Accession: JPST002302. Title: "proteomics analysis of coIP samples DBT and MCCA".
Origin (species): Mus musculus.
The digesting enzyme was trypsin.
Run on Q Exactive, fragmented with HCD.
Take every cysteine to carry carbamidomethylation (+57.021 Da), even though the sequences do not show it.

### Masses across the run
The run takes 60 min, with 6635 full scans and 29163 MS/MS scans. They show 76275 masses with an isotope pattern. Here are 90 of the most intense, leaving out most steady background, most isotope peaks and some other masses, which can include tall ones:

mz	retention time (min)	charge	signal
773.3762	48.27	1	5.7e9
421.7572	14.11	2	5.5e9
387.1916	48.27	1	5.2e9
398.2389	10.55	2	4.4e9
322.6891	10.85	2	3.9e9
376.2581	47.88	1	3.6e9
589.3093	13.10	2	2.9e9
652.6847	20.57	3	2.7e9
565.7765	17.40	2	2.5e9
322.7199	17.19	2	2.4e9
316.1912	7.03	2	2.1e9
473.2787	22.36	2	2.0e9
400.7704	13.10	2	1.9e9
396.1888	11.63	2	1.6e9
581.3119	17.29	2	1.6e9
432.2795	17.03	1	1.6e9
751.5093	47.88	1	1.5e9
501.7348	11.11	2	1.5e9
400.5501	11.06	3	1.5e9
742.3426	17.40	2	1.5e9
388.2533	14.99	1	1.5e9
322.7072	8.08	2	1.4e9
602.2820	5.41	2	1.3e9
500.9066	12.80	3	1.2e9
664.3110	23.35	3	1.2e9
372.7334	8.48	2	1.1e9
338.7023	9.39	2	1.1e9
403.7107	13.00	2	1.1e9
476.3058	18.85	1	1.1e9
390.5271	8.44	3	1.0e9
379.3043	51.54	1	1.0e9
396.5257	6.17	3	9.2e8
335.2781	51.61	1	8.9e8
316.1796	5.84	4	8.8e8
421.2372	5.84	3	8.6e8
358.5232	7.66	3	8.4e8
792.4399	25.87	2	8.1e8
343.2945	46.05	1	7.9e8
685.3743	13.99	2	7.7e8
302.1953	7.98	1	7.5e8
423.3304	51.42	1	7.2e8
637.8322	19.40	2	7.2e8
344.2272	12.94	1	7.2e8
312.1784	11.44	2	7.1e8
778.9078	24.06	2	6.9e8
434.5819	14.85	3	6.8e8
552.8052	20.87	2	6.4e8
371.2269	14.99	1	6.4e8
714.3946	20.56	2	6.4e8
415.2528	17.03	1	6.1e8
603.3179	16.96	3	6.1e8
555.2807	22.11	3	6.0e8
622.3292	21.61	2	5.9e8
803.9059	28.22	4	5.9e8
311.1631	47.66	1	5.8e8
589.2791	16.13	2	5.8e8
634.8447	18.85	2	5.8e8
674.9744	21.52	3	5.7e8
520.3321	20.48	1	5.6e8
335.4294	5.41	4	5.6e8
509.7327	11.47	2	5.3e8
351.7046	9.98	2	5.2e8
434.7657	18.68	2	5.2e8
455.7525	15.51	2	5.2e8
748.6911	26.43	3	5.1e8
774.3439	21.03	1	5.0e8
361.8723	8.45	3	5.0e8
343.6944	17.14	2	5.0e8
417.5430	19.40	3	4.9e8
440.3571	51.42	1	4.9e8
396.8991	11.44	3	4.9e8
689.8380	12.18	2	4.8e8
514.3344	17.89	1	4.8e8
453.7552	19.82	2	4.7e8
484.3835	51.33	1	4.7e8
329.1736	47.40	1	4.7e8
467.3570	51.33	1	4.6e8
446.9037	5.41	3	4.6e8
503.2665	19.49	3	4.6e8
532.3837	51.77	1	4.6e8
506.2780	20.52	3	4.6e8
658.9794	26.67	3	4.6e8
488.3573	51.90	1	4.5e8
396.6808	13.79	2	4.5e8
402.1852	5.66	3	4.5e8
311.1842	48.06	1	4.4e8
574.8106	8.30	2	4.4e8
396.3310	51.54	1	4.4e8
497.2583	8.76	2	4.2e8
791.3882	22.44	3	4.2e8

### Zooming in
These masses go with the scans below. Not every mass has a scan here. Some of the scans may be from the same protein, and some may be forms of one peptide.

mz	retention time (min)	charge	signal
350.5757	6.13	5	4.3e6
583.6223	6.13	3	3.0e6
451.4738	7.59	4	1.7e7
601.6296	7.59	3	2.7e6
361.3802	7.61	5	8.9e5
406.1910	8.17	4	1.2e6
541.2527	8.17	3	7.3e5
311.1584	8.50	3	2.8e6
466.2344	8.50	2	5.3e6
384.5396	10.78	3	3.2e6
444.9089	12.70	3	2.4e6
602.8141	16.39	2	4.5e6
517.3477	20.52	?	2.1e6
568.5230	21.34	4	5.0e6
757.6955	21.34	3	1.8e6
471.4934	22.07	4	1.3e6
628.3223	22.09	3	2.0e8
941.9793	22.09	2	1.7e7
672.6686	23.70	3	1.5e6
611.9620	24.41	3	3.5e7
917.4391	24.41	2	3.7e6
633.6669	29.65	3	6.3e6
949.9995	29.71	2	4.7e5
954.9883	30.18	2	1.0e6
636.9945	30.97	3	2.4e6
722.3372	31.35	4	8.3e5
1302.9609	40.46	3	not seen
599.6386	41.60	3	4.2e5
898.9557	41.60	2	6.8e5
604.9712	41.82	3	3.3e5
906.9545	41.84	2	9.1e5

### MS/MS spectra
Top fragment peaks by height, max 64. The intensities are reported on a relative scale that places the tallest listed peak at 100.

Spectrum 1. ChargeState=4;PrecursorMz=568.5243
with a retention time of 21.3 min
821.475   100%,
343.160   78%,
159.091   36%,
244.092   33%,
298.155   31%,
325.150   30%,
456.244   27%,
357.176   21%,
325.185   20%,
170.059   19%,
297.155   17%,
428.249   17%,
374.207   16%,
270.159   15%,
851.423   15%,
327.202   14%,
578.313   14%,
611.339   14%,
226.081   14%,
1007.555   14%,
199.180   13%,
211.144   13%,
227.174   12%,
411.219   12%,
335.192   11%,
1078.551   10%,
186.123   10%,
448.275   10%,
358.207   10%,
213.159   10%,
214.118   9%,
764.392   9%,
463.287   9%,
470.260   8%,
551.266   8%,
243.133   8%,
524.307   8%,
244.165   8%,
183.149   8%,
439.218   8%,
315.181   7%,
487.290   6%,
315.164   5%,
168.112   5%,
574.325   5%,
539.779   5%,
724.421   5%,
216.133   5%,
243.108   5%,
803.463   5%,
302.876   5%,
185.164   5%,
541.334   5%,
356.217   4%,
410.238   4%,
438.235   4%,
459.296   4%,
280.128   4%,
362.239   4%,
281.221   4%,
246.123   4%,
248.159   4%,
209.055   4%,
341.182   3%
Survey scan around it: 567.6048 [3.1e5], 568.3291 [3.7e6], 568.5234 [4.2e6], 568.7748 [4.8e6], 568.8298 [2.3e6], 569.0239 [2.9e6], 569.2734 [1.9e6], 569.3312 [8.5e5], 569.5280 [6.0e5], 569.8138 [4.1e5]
Candidate sequences:
#1 NQQDDGKM(ox)FIGGLSWDTSKK [0.90]
Source protein: Heterogeneous nuclear ribonucleoprotein D-like (Hnrnpdl, Q9Z130)
Assigned peaks:
159.09 → W immonium
226.08 → b2-NH3
243.11 → b2
341.18 → y9+++
362.24 → y3
463.29 → y4
539.78 → y10++
578.31 → y5
764.39 → y6
851.42 → y7
1078.55 → y10
Probable co-eluting peptide: KWPLYLSTK, 2+, precursor 568.33. Ions: y2 248.16, b2 315.18, y3 335.19, y4 448.28, y5 611.34, y6 724.42, y7 821.48, y8 1007.56

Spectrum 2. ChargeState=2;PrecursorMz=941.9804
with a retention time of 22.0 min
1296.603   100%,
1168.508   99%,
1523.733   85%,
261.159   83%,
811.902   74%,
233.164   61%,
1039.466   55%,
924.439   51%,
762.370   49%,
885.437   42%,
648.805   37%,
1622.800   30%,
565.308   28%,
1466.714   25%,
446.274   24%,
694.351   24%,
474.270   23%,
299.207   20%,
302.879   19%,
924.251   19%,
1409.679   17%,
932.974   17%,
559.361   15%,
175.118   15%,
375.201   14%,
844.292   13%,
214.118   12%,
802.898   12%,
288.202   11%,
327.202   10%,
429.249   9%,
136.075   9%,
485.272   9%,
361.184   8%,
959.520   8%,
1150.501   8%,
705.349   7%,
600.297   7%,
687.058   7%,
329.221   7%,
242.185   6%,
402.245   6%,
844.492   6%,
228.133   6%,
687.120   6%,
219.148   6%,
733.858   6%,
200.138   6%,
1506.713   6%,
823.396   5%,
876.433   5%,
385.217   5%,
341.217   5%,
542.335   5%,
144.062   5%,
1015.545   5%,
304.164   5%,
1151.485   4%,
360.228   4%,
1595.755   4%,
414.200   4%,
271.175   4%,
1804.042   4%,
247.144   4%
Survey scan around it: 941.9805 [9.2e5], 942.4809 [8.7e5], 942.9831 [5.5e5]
Candidate sequences:
#1 IFVGGIKEDTEEYNLR [0.99]
Source protein: Heterogeneous nuclear ribonucleoprotein A3 (Hnrnpa3, Q8BG05)
Assigned peaks:
136.08 → Y immonium
175.12 → y1
200.14 → internal-NL-CO
214.12 → internal-VGG
219.15 → internal-FV-CO
228.13 → internal-NL
233.16 → a2
242.19 → internal-IK
247.14 → internal-FV
261.16 → b2
271.18 → y2-NH3
288.20 → y2
299.21 → internal-GIK
304.16 → internal-FVG
327.20 → internal-VGGI
360.23 → b3
361.18 → internal-FVGG
385.22 → y3-NH3
402.25 → y3
446.27 → a5
474.27 → b5
565.31 → y4
648.81 → y10++
694.35 → y5
705.35 → y11++
733.86 → y12++
762.37 → y13++
802.90 → y14-H2O++
811.90 → y14++
823.40 → y6
844.49 → b8
876.43 → y15-H2O++
885.44 → y15++
924.44 → y7
932.97 → parent-H2O++
959.52 → b9
1039.47 → y8
1150.50 → y9-H2O
1151.49 → y9-NH3
1168.51 → y9
1296.60 → y10
1409.68 → y11
1466.71 → y12
1506.71 → y13-NH3
1523.73 → y13
1595.76 → b14
1622.80 → y14

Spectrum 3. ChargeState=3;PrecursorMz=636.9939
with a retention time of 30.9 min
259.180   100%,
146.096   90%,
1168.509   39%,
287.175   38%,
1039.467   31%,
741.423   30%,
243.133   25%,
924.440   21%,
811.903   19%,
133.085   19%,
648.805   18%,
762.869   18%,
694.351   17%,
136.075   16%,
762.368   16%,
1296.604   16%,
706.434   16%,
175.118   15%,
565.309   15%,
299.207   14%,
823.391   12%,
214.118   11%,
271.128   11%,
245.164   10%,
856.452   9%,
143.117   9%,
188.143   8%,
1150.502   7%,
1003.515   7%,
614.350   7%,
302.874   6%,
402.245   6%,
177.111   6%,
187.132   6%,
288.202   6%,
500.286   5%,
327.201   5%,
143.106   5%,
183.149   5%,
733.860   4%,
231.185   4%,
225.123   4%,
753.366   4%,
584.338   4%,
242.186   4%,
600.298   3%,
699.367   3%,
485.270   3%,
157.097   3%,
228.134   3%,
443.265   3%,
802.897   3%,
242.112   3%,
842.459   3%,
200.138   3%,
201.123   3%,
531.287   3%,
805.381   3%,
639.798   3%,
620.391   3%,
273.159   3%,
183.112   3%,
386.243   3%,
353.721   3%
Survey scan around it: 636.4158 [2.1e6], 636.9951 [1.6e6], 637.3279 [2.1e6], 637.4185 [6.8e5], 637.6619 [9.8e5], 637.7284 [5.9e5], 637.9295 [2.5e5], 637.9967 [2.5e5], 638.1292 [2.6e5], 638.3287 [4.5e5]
Compared with scan 2, the neutral mass is about 26.01 Da heavier. The peaks in common include that scan's y7, y8, y9, y10, y10++, y12++, y13++ and y14++. Moved by the same mass: that scan's b2 to 287.18, b3 to 386.24, b5 to 500.29.
Candidate sequences:
#1 (+26)-IFVGGIKEDTEEYNLR [0.85]
#2 other [0.15]
Source protein: Heterogeneous nuclear ribonucleoprotein A3 (Hnrnpa3, Q8BG05)
Assigned peaks:
136.08 → Y immonium
157.10 → internal-VG
175.12 → y1
200.14 → internal-NL-CO
214.12 → internal-VGG
228.13 → internal-NL
242.19 → internal-IK
259.18 → a2
287.18 → b2
288.20 → y2
299.21 → internal-GIK
327.20 → internal-VGGI
386.24 → b3
402.25 → y3
443.27 → b4
500.29 → b5
565.31 → y4
639.80 → y10-H2O++
648.81 → y10++
694.35 → y5
733.86 → y12++
753.37 → y13-H2O++
762.37 → y13++
762.87 → y13++ isotope
802.90 → y14-H2O++
805.38 → y6-H2O
811.90 → y14++
823.39 → y6
924.44 → y7
1039.47 → y8
1150.50 → y9-H2O
1168.51 → y9
1296.60 → y10

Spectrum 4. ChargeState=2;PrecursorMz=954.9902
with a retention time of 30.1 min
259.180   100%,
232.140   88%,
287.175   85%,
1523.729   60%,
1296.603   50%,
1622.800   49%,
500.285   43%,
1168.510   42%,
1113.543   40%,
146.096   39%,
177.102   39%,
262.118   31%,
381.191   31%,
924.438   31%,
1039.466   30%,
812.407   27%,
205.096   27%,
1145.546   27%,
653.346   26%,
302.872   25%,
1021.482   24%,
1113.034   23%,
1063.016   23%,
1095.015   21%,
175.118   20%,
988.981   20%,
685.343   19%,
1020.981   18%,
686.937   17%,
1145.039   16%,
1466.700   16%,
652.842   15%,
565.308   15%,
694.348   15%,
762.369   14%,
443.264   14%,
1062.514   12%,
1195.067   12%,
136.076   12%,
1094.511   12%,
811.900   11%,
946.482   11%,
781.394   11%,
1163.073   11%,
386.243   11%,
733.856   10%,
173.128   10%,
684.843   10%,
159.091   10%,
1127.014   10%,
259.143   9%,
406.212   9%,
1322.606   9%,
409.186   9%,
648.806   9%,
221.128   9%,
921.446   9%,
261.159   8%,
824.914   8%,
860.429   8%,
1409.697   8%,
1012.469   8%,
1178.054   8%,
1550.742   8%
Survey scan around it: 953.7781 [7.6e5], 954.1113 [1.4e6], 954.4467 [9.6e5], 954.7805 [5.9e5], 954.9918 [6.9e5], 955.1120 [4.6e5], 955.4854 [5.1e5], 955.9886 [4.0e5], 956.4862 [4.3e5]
The same neutral mass as scan 3, at another charge. Recurring here: that scan's y7, y8, y9, y10, y10++, y12++, y13++ and y14++.
Candidate sequences:
#1 (+26)-IFVGGIKEDTEEYNLR [0.80]
#2 other [0.20]
Source protein: Heterogeneous nuclear ribonucleoprotein A3 (Hnrnpa3, Q8BG05), if the peptide is right
Assigned peaks:
136.08 → Y immonium
175.12 → y1
259.18 → a2
287.18 → b2
386.24 → b3
443.26 → b4
500.29 → b5
565.31 → y4
648.81 → y10++
694.35 → y5
733.86 → y12++
762.37 → y13++
811.90 → y14++
924.44 → y7
1039.47 → y8
1168.51 → y9
1296.60 → y10
1409.70 → y11
1466.70 → y12
1523.73 → y13
1622.80 → y14

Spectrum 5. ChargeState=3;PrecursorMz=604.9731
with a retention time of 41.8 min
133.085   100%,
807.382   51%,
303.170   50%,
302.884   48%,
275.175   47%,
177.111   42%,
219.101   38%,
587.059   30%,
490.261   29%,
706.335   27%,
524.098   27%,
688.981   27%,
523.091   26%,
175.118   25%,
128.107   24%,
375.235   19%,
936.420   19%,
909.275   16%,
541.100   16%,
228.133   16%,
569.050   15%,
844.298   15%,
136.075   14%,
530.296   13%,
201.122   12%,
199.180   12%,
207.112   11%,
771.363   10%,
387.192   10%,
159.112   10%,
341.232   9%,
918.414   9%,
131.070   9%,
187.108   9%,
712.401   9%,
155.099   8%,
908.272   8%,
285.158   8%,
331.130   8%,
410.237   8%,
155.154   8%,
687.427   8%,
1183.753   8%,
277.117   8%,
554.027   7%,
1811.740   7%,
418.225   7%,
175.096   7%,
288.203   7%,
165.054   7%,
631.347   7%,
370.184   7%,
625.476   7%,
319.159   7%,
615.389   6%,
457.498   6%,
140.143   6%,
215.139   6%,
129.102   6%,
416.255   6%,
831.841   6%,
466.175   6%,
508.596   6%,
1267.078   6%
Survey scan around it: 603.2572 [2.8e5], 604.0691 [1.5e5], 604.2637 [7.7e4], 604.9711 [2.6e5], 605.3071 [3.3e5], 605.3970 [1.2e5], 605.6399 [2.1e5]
Candidate sequences:
#1 (ac)-LFIGGLSFETTDDSLR [0.85]
#2 other [0.15]
Source protein: Heterogeneous nuclear ribonucleoprotein A3 (Hnrnpa3, Q8BG05)
Assigned peaks:
128.11 → a1
175.12 → y1
228.13 → internal-IGG
275.18 → a2
285.16 → b2-H2O
288.20 → y2
303.17 → b2
375.24 → y3
416.26 → b3
490.26 → y4
530.30 → b5
706.34 → y6
712.40 → b7-H2O
807.38 → y7
918.41 → y8-H2O
936.42 → y8

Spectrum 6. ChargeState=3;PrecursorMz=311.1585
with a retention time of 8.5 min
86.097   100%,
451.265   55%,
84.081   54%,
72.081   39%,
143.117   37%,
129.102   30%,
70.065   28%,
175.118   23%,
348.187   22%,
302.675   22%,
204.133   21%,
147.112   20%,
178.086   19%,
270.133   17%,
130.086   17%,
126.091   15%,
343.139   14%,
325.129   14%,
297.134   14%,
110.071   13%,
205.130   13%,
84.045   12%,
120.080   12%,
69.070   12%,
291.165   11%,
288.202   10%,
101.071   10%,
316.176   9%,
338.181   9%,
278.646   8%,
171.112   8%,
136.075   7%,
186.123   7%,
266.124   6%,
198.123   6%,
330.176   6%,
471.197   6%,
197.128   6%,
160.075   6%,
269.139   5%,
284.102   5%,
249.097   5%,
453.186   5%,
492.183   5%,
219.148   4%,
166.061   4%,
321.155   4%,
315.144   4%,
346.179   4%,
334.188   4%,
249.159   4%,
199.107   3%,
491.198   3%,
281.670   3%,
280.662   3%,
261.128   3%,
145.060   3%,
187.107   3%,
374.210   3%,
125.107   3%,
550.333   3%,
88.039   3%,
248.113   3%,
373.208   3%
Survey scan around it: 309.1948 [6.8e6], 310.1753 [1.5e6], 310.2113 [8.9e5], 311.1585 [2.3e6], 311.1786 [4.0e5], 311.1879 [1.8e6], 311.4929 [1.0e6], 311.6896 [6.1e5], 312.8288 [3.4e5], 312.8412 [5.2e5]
Candidate sequences:
#1 (ac)-YHQIGSGK [0.90]
Source protein: Heterogeneous nuclear ribonucleoprotein D-like (Hnrnpdl, Q9Z130)
Assigned peaks:
84.05 → Q-NH3 immonium
84.08 → K-NH3 immonium
86.10 → L/I immonium
101.07 → Q immonium
110.07 → H immonium
129.10 → y1-H2O
130.09 → y1-NH3
136.08 → Y immonium
147.11 → y1
178.09 → a1
186.12 → y2-H2O
187.11 → y2-NH3
204.13 → y2
291.17 → y3
315.14 → a2
321.16 → b5++
325.13 → b2-H2O
330.18 → y4-H2O
343.14 → b2
348.19 → y4
453.19 → b3-H2O
471.20 → b3

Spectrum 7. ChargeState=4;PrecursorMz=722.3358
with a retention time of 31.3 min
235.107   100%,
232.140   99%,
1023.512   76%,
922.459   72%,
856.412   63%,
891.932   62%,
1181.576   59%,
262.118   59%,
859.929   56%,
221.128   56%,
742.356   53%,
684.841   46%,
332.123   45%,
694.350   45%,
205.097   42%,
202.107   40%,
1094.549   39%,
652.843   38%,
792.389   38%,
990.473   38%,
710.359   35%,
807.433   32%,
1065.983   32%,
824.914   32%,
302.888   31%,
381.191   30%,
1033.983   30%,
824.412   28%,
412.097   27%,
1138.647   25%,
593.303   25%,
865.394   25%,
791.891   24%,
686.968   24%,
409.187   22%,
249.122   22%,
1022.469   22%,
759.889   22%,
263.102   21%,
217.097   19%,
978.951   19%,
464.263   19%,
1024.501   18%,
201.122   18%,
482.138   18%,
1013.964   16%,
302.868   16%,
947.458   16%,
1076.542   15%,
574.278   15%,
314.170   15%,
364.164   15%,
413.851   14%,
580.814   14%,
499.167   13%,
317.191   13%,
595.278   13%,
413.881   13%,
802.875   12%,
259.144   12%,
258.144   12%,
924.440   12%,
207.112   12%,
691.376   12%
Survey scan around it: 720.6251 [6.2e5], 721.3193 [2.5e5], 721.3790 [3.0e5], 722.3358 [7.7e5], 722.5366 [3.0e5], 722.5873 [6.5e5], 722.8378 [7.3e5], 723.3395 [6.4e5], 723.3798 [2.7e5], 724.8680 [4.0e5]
Candidate sequences: none found
Several fragments fit a peptide of similar m/z: DFSATDLTEFAAR, 2+, precursor 722.34. Ions: b2 263.10, y3 317.19, y4 464.26, y5 593.30, y6 694.35, y7 807.43, y8 922.46, y9 1023.51, y10 1094.55, y11 1181.58

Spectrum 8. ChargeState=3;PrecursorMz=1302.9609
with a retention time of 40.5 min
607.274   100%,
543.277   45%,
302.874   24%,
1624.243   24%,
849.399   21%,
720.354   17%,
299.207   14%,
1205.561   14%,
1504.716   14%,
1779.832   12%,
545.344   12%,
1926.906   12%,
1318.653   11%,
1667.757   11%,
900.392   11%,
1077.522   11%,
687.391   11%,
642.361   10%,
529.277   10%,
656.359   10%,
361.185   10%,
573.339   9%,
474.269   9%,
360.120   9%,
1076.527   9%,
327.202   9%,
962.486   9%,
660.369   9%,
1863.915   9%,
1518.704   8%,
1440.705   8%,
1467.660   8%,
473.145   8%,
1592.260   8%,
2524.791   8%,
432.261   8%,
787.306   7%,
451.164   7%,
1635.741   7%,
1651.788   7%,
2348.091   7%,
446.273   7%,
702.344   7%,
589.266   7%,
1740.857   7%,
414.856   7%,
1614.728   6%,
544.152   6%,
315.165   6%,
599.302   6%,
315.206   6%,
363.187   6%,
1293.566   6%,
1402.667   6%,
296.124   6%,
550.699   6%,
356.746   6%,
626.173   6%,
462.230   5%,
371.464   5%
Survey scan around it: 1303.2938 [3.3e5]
Candidate sequences:
#1 VFVGGLSPDTSEEQ(deam)IKEYFGAFGEIENIELPM(ox)DTK [0.55]
#2 VFVGGLSPDTSEEQIKEYFGAFGEIENIELPM(ox)DTK selected as M+1 [0.10]
#3 other [0.35]
Deamidation and a 13C precursor both add about 1 Da.
Source protein: Heterogeneous nuclear ribonucleoprotein D-like (Hnrnpdl, Q9Z130), if the peptide is right
Assigned peaks (best match):
315.17 → internal-GGLS
327.20 → internal-VGGL
360.12 → internal-PM(ox)D
361.19 → internal-FVGG
363.19 → y3
543.28 → y5-CH4SO
545.34 → a6
573.34 → b6
589.27 → y5-H2O
607.27 → y5
642.36 → b7-H2O
656.36 → y6-CH4SO
660.37 → b7
702.34 → y6-H2O
720.35 → y6
849.40 → y7
962.49 → y8
1076.53 → y9
1077.52 → y9 isotope
1205.56 → y10
1318.65 → y11
1504.72 → y13
1624.24 → y28++
1651.79 → y14
1667.76 → y29++
1779.83 → y16
1926.91 → y17

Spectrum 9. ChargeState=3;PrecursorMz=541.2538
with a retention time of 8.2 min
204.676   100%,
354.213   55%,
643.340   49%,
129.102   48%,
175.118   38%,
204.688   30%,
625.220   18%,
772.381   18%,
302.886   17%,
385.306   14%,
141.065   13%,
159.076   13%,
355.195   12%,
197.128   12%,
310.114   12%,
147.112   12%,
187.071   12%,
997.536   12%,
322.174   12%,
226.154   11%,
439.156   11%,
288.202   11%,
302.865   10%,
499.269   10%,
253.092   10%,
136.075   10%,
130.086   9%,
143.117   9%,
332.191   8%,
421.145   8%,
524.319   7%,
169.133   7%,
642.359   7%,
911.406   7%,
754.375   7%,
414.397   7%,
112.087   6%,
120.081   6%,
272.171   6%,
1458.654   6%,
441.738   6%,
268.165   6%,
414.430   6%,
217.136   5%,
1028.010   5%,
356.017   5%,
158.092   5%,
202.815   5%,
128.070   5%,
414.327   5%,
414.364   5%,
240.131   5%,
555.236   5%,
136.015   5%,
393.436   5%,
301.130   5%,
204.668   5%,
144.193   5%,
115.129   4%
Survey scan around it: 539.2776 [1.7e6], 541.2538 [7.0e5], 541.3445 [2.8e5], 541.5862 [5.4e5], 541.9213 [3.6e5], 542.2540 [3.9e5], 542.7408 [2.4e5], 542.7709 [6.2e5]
Candidate sequences:
#1 GEEGHDPKEPEQ(deam)LR [0.85]
#2 other [0.15]
Source protein: Heterogeneous nuclear ribonucleoprotein A3 (Hnrnpa3, Q8BG05)
Assigned peaks:
112.09 → R-NH3 immonium
158.09 → y1-NH3
159.08 → a2
175.12 → y1
187.07 → b2
288.20 → y2
310.11 → internal-GHD
322.17 → y5++
355.20 → internal-PKE
439.16 → internal-EGHD
441.74 → y7-H2O++
499.27 → y8++
625.22 → b6
643.34 → y5
754.38 → y6-H2O
772.38 → y6
997.54 → y8

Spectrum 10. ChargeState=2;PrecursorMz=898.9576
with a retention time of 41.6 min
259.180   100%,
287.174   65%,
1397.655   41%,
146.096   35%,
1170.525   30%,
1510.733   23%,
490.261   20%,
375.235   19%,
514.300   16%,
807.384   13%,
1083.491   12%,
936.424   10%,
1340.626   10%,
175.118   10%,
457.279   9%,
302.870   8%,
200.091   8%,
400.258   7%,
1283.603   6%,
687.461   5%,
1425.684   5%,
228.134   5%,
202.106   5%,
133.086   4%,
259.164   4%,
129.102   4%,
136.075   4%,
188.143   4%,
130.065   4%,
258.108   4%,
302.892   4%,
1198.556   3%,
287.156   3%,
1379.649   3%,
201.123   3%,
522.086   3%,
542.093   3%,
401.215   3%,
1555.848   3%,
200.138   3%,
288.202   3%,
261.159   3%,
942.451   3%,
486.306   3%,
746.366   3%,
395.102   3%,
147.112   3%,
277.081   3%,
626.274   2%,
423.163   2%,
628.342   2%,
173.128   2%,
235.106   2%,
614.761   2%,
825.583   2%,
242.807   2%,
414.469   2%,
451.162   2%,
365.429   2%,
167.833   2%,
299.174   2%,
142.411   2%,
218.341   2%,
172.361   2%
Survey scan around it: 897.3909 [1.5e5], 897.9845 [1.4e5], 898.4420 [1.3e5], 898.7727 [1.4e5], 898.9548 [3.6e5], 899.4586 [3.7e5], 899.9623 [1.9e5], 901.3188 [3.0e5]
Compared with scan 5, the neutral mass is about 16.00 Da lighter. The peaks in common include that scan's y1, y2, y3, y4, y7 and y8. Moved by the same mass: that scan's b2 to 287.17, b3 to 400.26, b5 to 514.30.
Candidate sequences:
#1 (+26)-LFIGGLSFETTDDSLR [0.85]
#2 other [0.15]
Source protein: Heterogeneous nuclear ribonucleoprotein A3 (Hnrnpa3, Q8BG05)
Assigned peaks:
173.13 → internal-LS-CO
175.12 → y1
201.12 → internal-LS
228.13 → internal-IGG
235.11 → internal-SF
259.18 → a2
261.16 → internal-FI
287.17 → b2
288.20 → y2
375.24 → y3
400.26 → b3
457.28 → b4
486.31 → a5
490.26 → y4
514.30 → b5
807.38 → y7
936.42 → y8
1083.49 → y9
1170.53 → y10
1283.60 → y11
1340.63 → y12
1379.65 → y13-H2O
1397.66 → y13
1510.73 → y14

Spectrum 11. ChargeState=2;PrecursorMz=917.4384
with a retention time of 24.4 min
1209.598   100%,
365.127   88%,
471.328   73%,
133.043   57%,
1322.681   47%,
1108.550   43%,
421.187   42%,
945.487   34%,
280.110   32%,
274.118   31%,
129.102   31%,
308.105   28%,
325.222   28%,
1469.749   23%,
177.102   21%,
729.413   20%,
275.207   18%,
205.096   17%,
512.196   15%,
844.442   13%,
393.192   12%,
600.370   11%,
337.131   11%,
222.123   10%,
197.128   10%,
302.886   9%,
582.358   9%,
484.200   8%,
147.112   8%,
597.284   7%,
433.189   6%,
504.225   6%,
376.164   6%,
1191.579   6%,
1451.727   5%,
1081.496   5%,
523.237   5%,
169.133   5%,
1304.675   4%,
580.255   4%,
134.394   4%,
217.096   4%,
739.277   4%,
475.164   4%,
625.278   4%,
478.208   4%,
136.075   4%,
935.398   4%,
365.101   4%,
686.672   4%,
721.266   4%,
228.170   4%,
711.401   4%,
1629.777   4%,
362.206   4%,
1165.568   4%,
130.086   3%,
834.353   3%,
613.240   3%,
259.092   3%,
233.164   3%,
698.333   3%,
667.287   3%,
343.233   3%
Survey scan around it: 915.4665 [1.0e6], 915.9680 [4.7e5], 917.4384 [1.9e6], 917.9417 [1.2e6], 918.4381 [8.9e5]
Candidate sequences:
#1 GFCFITYTDEEPVKK [0.99]
Source protein: Heterogeneous nuclear ribonucleoprotein D-like (Hnrnpdl, Q9Z130)
Assigned peaks:
129.10 → y1-H2O
130.09 → y1-NH3
133.04 → C(cam) immonium
136.08 → Y immonium
147.11 → y1
169.13 → internal-PV-CO
177.10 → a2
197.13 → internal-PV
205.10 → b2
228.17 → internal-VK
259.09 → internal-EE
275.21 → y2
280.11 → internal-FC-CO
308.11 → internal-FC
325.22 → internal-PVK
337.13 → a3
362.21 → internal-FIT
365.13 → b3
421.19 → internal-CFI
471.33 → y4
475.16 → internal-TDEE
484.20 → a4
512.20 → b4
582.36 → y5-H2O
597.28 → a5
600.37 → y5
625.28 → b5
711.40 → y6-H2O
729.41 → y6
844.44 → y7
945.49 → y8
1108.55 → y9
1191.58 → y10-H2O
1209.60 → y10
1304.68 → y11-H2O
1322.68 → y11
1451.73 → y12-H2O
1469.75 → y12
1629.78 → y13

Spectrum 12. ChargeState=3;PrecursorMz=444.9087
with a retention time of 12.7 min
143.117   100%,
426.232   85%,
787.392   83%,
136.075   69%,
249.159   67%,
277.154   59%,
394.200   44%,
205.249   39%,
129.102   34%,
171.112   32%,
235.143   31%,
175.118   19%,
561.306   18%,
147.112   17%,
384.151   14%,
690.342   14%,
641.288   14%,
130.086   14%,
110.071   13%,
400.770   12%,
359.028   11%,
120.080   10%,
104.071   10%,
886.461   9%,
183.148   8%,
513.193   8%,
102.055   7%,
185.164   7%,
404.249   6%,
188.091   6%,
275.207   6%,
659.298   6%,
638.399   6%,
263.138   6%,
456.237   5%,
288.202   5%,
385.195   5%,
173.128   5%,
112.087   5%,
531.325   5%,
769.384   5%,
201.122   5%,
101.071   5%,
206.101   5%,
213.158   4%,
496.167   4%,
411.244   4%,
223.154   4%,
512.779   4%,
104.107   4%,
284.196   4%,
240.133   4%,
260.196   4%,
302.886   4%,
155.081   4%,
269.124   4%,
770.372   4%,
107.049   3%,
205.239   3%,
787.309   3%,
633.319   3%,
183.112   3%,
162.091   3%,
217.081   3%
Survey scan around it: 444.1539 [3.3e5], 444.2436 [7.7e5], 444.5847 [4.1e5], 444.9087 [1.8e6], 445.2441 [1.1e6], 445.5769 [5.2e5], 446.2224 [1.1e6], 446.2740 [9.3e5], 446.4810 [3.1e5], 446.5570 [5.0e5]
Candidate sequences:
#1 AVLYVPGNDEKK [0.99]
Source protein: Citramalyl-CoA lyase, mitochondrial (Clybl, Q8R4N0)
Assigned peaks:
102.06 → E immonium
129.10 → y1-H2O
130.09 → y1-NH3
136.08 → Y immonium
143.12 → a2
147.11 → y1
155.08 → internal-PG
171.11 → b2
185.16 → internal-VL-CO
213.16 → internal-VL
235.14 → internal-YV-CO
249.16 → internal-LY-CO
263.14 → internal-YV
269.12 → internal-PGN
275.21 → y2
277.15 → internal-LY
284.20 → b3
384.15 → internal-PGND
385.20 → y7-H2O++
394.20 → y7++
404.25 → y3
513.19 → internal-PGNDE
633.32 → y5
641.29 → internal-PGNDEK
690.34 → y6
769.38 → y7-H2O
770.37 → y7-NH3
787.39 → y7
886.46 → y8

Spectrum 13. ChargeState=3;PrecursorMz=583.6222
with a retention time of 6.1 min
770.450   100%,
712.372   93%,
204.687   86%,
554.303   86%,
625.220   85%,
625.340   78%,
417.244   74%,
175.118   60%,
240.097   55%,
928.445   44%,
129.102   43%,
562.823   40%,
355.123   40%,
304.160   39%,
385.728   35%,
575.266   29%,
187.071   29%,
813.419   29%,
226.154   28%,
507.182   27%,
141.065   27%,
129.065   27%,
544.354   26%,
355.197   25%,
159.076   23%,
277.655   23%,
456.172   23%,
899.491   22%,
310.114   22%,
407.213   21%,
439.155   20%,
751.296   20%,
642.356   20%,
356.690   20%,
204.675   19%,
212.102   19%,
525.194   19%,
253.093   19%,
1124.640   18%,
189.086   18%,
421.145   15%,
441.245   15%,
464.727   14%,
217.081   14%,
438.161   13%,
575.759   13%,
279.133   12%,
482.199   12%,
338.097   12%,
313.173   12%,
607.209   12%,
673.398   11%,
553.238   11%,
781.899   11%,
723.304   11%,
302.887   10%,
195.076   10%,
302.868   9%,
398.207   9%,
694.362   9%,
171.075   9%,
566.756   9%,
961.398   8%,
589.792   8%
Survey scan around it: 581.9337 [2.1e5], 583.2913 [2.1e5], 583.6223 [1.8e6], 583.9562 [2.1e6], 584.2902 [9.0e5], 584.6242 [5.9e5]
Compared with scan 9, the neutral mass is about 127.11 Da heavier. The peaks in common include scan 9's b2 and b6. Moved by the same mass, divided by the ion's charge: scan 9's y5 to 770.45 (y6 here), y5++ to 385.73 (y6++ here), y6 to 899.49 (y7 here), y8 to 1124.64 (y9 here), y8++ to 562.82 (y9++ here).
Candidate sequences:
#1 GEEGHDPKEPEQLRK [0.90]
Source protein: Heterogeneous nuclear ribonucleoprotein A3 (Hnrnpa3, Q8BG05)
Assigned peaks:
129.10 → y1-H2O
159.08 → a2
187.07 → b2
310.11 → internal-GHD
355.12 → b4-H2O
355.20 → internal-PKE
385.73 → y6++
439.16 → internal-EGHD
441.25 → y7-H2O++
544.35 → y4
562.82 → y9++
607.21 → b6-H2O
625.22 → b6
673.40 → y5
770.45 → y6
781.90 → y13++
899.49 → y7
961.40 → b9-H2O
1124.64 → y9

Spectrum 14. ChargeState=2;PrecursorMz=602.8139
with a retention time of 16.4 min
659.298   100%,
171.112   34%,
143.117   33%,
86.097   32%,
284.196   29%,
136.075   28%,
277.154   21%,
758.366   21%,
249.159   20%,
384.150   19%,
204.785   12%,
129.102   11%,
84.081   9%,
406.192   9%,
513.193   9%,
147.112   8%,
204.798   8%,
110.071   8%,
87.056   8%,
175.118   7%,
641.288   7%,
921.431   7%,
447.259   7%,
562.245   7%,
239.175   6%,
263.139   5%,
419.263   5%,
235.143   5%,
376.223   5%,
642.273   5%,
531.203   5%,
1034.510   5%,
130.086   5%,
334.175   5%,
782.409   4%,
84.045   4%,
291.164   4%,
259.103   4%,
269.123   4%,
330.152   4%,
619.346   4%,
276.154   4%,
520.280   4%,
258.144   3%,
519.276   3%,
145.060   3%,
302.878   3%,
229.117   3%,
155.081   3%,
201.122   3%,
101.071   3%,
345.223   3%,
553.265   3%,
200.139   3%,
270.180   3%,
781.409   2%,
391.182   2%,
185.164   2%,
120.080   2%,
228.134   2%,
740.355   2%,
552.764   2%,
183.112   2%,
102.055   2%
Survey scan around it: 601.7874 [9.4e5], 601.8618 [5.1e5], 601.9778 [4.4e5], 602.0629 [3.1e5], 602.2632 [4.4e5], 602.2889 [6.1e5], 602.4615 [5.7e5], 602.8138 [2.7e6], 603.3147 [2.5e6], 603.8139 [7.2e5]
Relative to scan 12, this peptide measures about 128.09 Da lighter. Recurring here: that scan's b2, b3 and y1. Moved by the same mass, divided by the ion's charge: that scan's y3 to 276.15 (y2 here), y6 to 562.25 (y5 here), y7 to 659.30 (y6 here), y7++ to 330.15 (y6++ here), y8 to 758.37 (y7 here).
Candidate sequences:
#1 AVLYVPGNDEK [0.99]
Source protein: Citramalyl-CoA lyase, mitochondrial (Clybl, Q8R4N0)
Assigned peaks:
84.05 → E-H2O immonium
84.08 → K-NH3 immonium
86.10 → L/I immonium
87.06 → N immonium
102.06 → E immonium
129.10 → y1-H2O
130.09 → y1-NH3
136.08 → Y immonium
143.12 → a2
147.11 → y1
155.08 → internal-PG
171.11 → b2
235.14 → internal-YV-CO
249.16 → internal-LY-CO
258.14 → y2-H2O
263.14 → internal-YV
269.12 → internal-PGN
276.15 → y2
277.15 → internal-LY
284.20 → b3
330.15 → y6++
376.22 → internal-VLY
384.15 → internal-PGND
391.18 → y3
419.26 → a4
447.26 → b4
513.19 → internal-PGNDE
562.25 → y5
641.29 → y6-H2O
642.27 → y6-NH3
659.30 → y6
740.36 → y7-H2O
758.37 → y7
921.43 → y8
1034.51 → y9

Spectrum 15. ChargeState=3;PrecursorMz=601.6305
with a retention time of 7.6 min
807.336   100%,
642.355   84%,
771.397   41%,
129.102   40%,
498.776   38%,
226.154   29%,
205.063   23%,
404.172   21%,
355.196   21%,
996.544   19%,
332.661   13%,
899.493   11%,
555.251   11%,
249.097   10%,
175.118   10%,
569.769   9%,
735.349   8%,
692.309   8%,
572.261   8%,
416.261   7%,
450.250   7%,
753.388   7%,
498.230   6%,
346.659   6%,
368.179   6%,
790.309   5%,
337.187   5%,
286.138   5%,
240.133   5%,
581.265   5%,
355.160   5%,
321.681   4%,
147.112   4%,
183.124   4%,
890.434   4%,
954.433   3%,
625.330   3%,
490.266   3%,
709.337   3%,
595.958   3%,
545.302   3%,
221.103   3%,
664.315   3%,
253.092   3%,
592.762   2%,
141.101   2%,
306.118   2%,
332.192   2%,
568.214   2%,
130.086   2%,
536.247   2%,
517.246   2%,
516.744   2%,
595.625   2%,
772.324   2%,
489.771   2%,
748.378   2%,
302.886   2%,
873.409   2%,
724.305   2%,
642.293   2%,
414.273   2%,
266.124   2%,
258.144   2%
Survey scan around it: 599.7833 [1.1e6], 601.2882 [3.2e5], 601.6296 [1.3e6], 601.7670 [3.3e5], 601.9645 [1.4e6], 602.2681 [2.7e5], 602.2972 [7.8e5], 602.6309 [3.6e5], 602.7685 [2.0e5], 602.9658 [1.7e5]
Candidate sequences:
#1 (+26)-RGEEGHDPKEPEQLR [0.85]
#2 other [0.15]
Source protein: Heterogeneous nuclear ribonucleoprotein A3 (Hnrnpa3, Q8BG05)
Assigned peaks:
175.12 → y1
183.12 → b1
226.15 → internal-PK
240.13 → internal-KE-H2O
253.09 → internal-HD
258.14 → internal-KE
321.68 → y5++
337.19 → internal-PKE-H2O
346.66 → b6++
355.16 → internal-PEQ
355.20 → internal-PKE
404.17 → b7++
416.26 → y3
450.25 → y7++
489.77 → y8-H2O++
490.27 → y8-NH3++
498.23 → b4
498.78 → y8++
516.74 → b9++
517.25 → b9++ isotope
545.30 → y4
555.25 → b5
572.26 → b10-H2O++
581.27 → b10++
595.63 → parent-H2O+++
595.96 → parent-NH3+++
625.33 → y5-NH3
642.36 → y5
664.32 → a6
692.31 → b6
709.34 → y12-NH3++
753.39 → y6-H2O
771.40 → y6
790.31 → b7-NH3
807.34 → b7
899.49 → y7
996.54 → y8

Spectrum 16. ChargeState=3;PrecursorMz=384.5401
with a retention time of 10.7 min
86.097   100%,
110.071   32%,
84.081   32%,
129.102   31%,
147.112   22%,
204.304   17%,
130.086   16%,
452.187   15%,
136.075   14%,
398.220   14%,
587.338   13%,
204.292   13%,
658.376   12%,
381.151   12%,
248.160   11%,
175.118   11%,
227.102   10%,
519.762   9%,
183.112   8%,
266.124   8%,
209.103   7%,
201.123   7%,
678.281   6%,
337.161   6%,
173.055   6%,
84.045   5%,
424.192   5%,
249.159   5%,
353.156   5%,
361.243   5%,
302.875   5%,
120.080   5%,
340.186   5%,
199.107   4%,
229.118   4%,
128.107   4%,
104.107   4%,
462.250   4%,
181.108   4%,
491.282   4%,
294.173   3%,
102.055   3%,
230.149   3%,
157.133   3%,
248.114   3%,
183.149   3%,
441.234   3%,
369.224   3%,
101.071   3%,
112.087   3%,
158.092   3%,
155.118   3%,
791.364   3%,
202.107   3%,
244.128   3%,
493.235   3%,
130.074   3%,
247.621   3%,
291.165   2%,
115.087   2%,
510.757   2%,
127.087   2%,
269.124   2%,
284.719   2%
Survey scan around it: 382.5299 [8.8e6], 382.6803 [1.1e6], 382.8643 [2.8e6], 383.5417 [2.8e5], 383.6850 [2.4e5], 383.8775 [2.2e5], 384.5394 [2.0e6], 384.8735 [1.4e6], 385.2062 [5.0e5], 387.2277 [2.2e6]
Candidate sequences:
#1 LDGAHAPELTK [0.99]
Source protein: Glutaredoxin-3 (Glrx3, Q9CQM9)
Assigned peaks:
84.05 → E-H2O immonium
84.08 → K-NH3 immonium
86.10 → L/I immonium
102.06 → E immonium
110.07 → H immonium
129.10 → y1-H2O
130.09 → y1-NH3
147.11 → y1
173.06 → internal-DG
181.11 → internal-AH-CO
199.11 → internal-PE-CO
201.12 → a2
209.10 → internal-AH
227.10 → internal-PE
229.12 → b2
230.15 → y2-H2O
247.62 → b5++
248.16 → y2
266.12 → internal-GAH
294.17 → y5++
337.16 → internal-GAHA
340.19 → internal-PEL
361.24 → y3
381.15 → internal-DGAH
398.22 → y7++
441.23 → internal-PELT
462.25 → y9++
510.76 → y10-H2O++
519.76 → y10++
587.34 → y5
658.38 → y6
791.36 → b8

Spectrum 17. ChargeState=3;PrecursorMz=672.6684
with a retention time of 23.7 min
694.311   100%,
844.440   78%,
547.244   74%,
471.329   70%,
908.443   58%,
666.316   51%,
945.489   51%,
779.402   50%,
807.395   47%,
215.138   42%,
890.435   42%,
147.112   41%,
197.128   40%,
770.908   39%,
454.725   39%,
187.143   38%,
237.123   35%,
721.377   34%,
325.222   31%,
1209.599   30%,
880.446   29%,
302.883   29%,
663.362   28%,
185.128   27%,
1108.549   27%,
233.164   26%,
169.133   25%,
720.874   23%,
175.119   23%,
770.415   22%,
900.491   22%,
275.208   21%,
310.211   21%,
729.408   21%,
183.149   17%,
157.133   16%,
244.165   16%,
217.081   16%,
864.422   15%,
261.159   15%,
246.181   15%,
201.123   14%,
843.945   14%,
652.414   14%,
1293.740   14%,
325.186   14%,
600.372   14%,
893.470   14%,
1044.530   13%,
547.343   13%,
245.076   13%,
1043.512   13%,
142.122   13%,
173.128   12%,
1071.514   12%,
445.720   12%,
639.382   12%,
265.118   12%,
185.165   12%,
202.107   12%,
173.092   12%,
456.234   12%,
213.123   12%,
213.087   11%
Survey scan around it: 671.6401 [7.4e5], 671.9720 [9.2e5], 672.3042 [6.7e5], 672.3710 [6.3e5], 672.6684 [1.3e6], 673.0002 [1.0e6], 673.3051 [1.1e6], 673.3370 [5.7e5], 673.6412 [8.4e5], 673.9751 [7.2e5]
Relative to scan 11, this peptide measures about 182.12 Da heavier. The peaks in common include that scan's y2, y4, y5, y6, y7, y8, y9 and y10. Moved by the same mass: that scan's b3 to 547.24 (b4 here), b4 to 694.31 (b5 here), b5 to 807.40 (b6 here).
Candidate sequences:
#1 (+26)-RGFCFITYTDEEPVKK [0.80]
#2 other [0.20]
Source protein: Heterogeneous nuclear ribonucleoprotein D-like (Hnrnpdl, Q9Z130), if the peptide is right
Assigned peaks:
147.11 → y1
169.13 → internal-PV-CO
187.14 → internal-IT-CO
197.13 → internal-PV
215.14 → internal-IT
217.08 → internal-TD
233.16 → internal-FI-CO
245.08 → internal-DE
261.16 → internal-FI
265.12 → b4-H2O++
275.21 → y2
325.22 → internal-PVK
445.72 → b7-H2O++
454.73 → b7++
471.33 → y4
547.24 → b4
600.37 → y5
666.32 → a5
694.31 → b5
729.41 → y6
779.40 → a6
807.40 → b6
844.44 → y7
880.45 → a7
890.44 → b7-H2O
908.44 → b7
945.49 → y8
1043.51 → a8
1071.51 → b8
1108.55 → y9
1209.60 → y10

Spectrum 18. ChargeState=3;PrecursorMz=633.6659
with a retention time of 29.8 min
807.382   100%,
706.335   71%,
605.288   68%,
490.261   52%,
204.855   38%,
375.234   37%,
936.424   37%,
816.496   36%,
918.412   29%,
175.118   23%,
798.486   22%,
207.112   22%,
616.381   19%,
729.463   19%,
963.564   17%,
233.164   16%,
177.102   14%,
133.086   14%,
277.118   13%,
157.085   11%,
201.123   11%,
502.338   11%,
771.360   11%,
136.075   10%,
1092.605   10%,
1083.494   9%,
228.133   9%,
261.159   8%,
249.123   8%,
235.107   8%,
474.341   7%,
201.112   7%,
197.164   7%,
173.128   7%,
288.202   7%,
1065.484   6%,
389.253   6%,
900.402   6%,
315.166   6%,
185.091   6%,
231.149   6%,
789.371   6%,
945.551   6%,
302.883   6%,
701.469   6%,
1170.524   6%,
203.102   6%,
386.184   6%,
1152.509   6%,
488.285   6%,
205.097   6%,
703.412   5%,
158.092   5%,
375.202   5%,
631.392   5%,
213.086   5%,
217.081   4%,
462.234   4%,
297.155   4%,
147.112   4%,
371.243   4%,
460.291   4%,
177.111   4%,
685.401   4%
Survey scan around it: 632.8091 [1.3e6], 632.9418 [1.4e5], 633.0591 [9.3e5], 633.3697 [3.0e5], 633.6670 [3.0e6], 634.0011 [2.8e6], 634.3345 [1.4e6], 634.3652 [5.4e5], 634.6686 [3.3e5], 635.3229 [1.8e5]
Compared with scan 5, the neutral mass is about 86.08 Da heavier. Recurring here: scan 5's y1, y2, y3, y4, y6, y7 and y8. Moved by the same mass: that scan's b2 to 389.25 (b3 here), b3 to 502.34 (b4 here), b5 to 616.38 (b6 here).
Candidate sequences:
#1 KLFIGGLSFETTDDSLR [0.99]
Source protein: Heterogeneous nuclear ribonucleoprotein A3 (Hnrnpa3, Q8BG05)
Assigned peaks:
158.09 → y1-NH3
173.13 → internal-LS-CO
175.12 → y1
185.09 → internal-TT-H2O
201.12 → internal-LS
203.10 → internal-TT
207.11 → internal-SF-CO
217.08 → internal-TD
228.13 → internal-IGG
233.16 → internal-LF-CO
235.11 → internal-SF
249.12 → internal-FE-CO
261.16 → internal-LF
277.12 → internal-FE
288.20 → y2
315.17 → internal-GGLS
371.24 → b3-H2O
375.20 → internal-FIGG
375.23 → y3
389.25 → b3
474.34 → a4
490.26 → y4
502.34 → b4
605.29 → y5
616.38 → b6
701.47 → a7
706.34 → y6
729.46 → b7
789.37 → y7-H2O
798.49 → b8-H2O
807.38 → y7
816.50 → b8
918.41 → y8-H2O
936.42 → y8
945.55 → b9-H2O
963.56 → b9
1065.48 → y9-H2O
1083.49 → y9
1092.61 → b10
1152.51 → y10-H2O
1170.52 → y10

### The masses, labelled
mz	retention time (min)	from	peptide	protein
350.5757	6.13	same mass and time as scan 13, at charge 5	GEEGHDPKEPEQLRK	Hnrnpa3
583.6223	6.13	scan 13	GEEGHDPKEPEQLRK	Hnrnpa3
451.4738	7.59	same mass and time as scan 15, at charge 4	(+26)-RGEEGHDPKEPEQLR	Hnrnpa3
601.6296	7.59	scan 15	(+26)-RGEEGHDPKEPEQLR	Hnrnpa3
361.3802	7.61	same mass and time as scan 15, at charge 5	(+26)-RGEEGHDPKEPEQLR	Hnrnpa3
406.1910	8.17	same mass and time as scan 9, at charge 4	GEEGHDPKEPEQ(deam)LR	Hnrnpa3
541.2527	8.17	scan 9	GEEGHDPKEPEQ(deam)LR	Hnrnpa3
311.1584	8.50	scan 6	(ac)-YHQIGSGK	Hnrnpdl
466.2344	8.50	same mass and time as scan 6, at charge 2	(ac)-YHQIGSGK	Hnrnpdl
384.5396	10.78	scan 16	LDGAHAPELTK	Glrx3
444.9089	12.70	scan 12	AVLYVPGNDEKK	Clybl
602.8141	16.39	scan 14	AVLYVPGNDEK	Clybl
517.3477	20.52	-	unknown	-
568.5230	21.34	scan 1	NQQDDGKM(ox)FIGGLSWDTSKK	Hnrnpdl
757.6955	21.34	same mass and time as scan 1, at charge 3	NQQDDGKM(ox)FIGGLSWDTSKK	Hnrnpdl
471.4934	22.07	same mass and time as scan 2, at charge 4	IFVGGIKEDTEEYNLR	Hnrnpa3
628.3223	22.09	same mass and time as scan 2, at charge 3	IFVGGIKEDTEEYNLR	Hnrnpa3
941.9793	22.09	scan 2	IFVGGIKEDTEEYNLR	Hnrnpa3
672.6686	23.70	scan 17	(+26)-RGFCFITYTDEEPVKK (uncertain)	Hnrnpdl, if the peptide is right
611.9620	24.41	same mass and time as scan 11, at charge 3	GFCFITYTDEEPVKK	Hnrnpdl
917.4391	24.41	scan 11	GFCFITYTDEEPVKK	Hnrnpdl
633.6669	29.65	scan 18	KLFIGGLSFETTDDSLR	Hnrnpa3
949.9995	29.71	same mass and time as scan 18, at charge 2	KLFIGGLSFETTDDSLR	Hnrnpa3
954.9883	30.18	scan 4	(+26)-IFVGGIKEDTEEYNLR (uncertain)	Hnrnpa3, if the peptide is right
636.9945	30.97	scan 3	(+26)-IFVGGIKEDTEEYNLR	Hnrnpa3
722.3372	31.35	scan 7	unknown	-
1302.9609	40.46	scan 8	VFVGGLSPDTSEEQ(deam)IKEYFGAFGEIENIELPM(ox)DTK (uncertain)	Hnrnpdl, if the peptide is right
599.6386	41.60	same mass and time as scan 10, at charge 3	(+26)-LFIGGLSFETTDDSLR	Hnrnpa3
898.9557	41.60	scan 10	(+26)-LFIGGLSFETTDDSLR	Hnrnpa3
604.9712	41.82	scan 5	(ac)-LFIGGLSFETTDDSLR	Hnrnpa3
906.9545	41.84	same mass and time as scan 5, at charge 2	(ac)-LFIGGLSFETTDDSLR	Hnrnpa3

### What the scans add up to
- Scans 1, 6 and 11: 3 peptides of Heterogeneous nuclear ribonucleoprotein D-like (Hnrnpdl, Q9Z130). These scans cover residues 24-43, 156-170 and 176-183 of its 301 residues. Scans 8 and 17 may belong here too.
- Scans 2, 3, 5, 9, 10, 13, 15 and 18: 6 peptides of Heterogeneous nuclear ribonucleoprotein A3 (Hnrnpa3, Q8BG05). These scans cover residues 21-52 and 128-143 of its 379 residues. Scan 4 may belong here too.
- Scans 12 and 14: 2 peptides of Citramalyl-CoA lyase, mitochondrial (Clybl, Q8R4N0). These scans cover residues 45-56 of its 338 residues.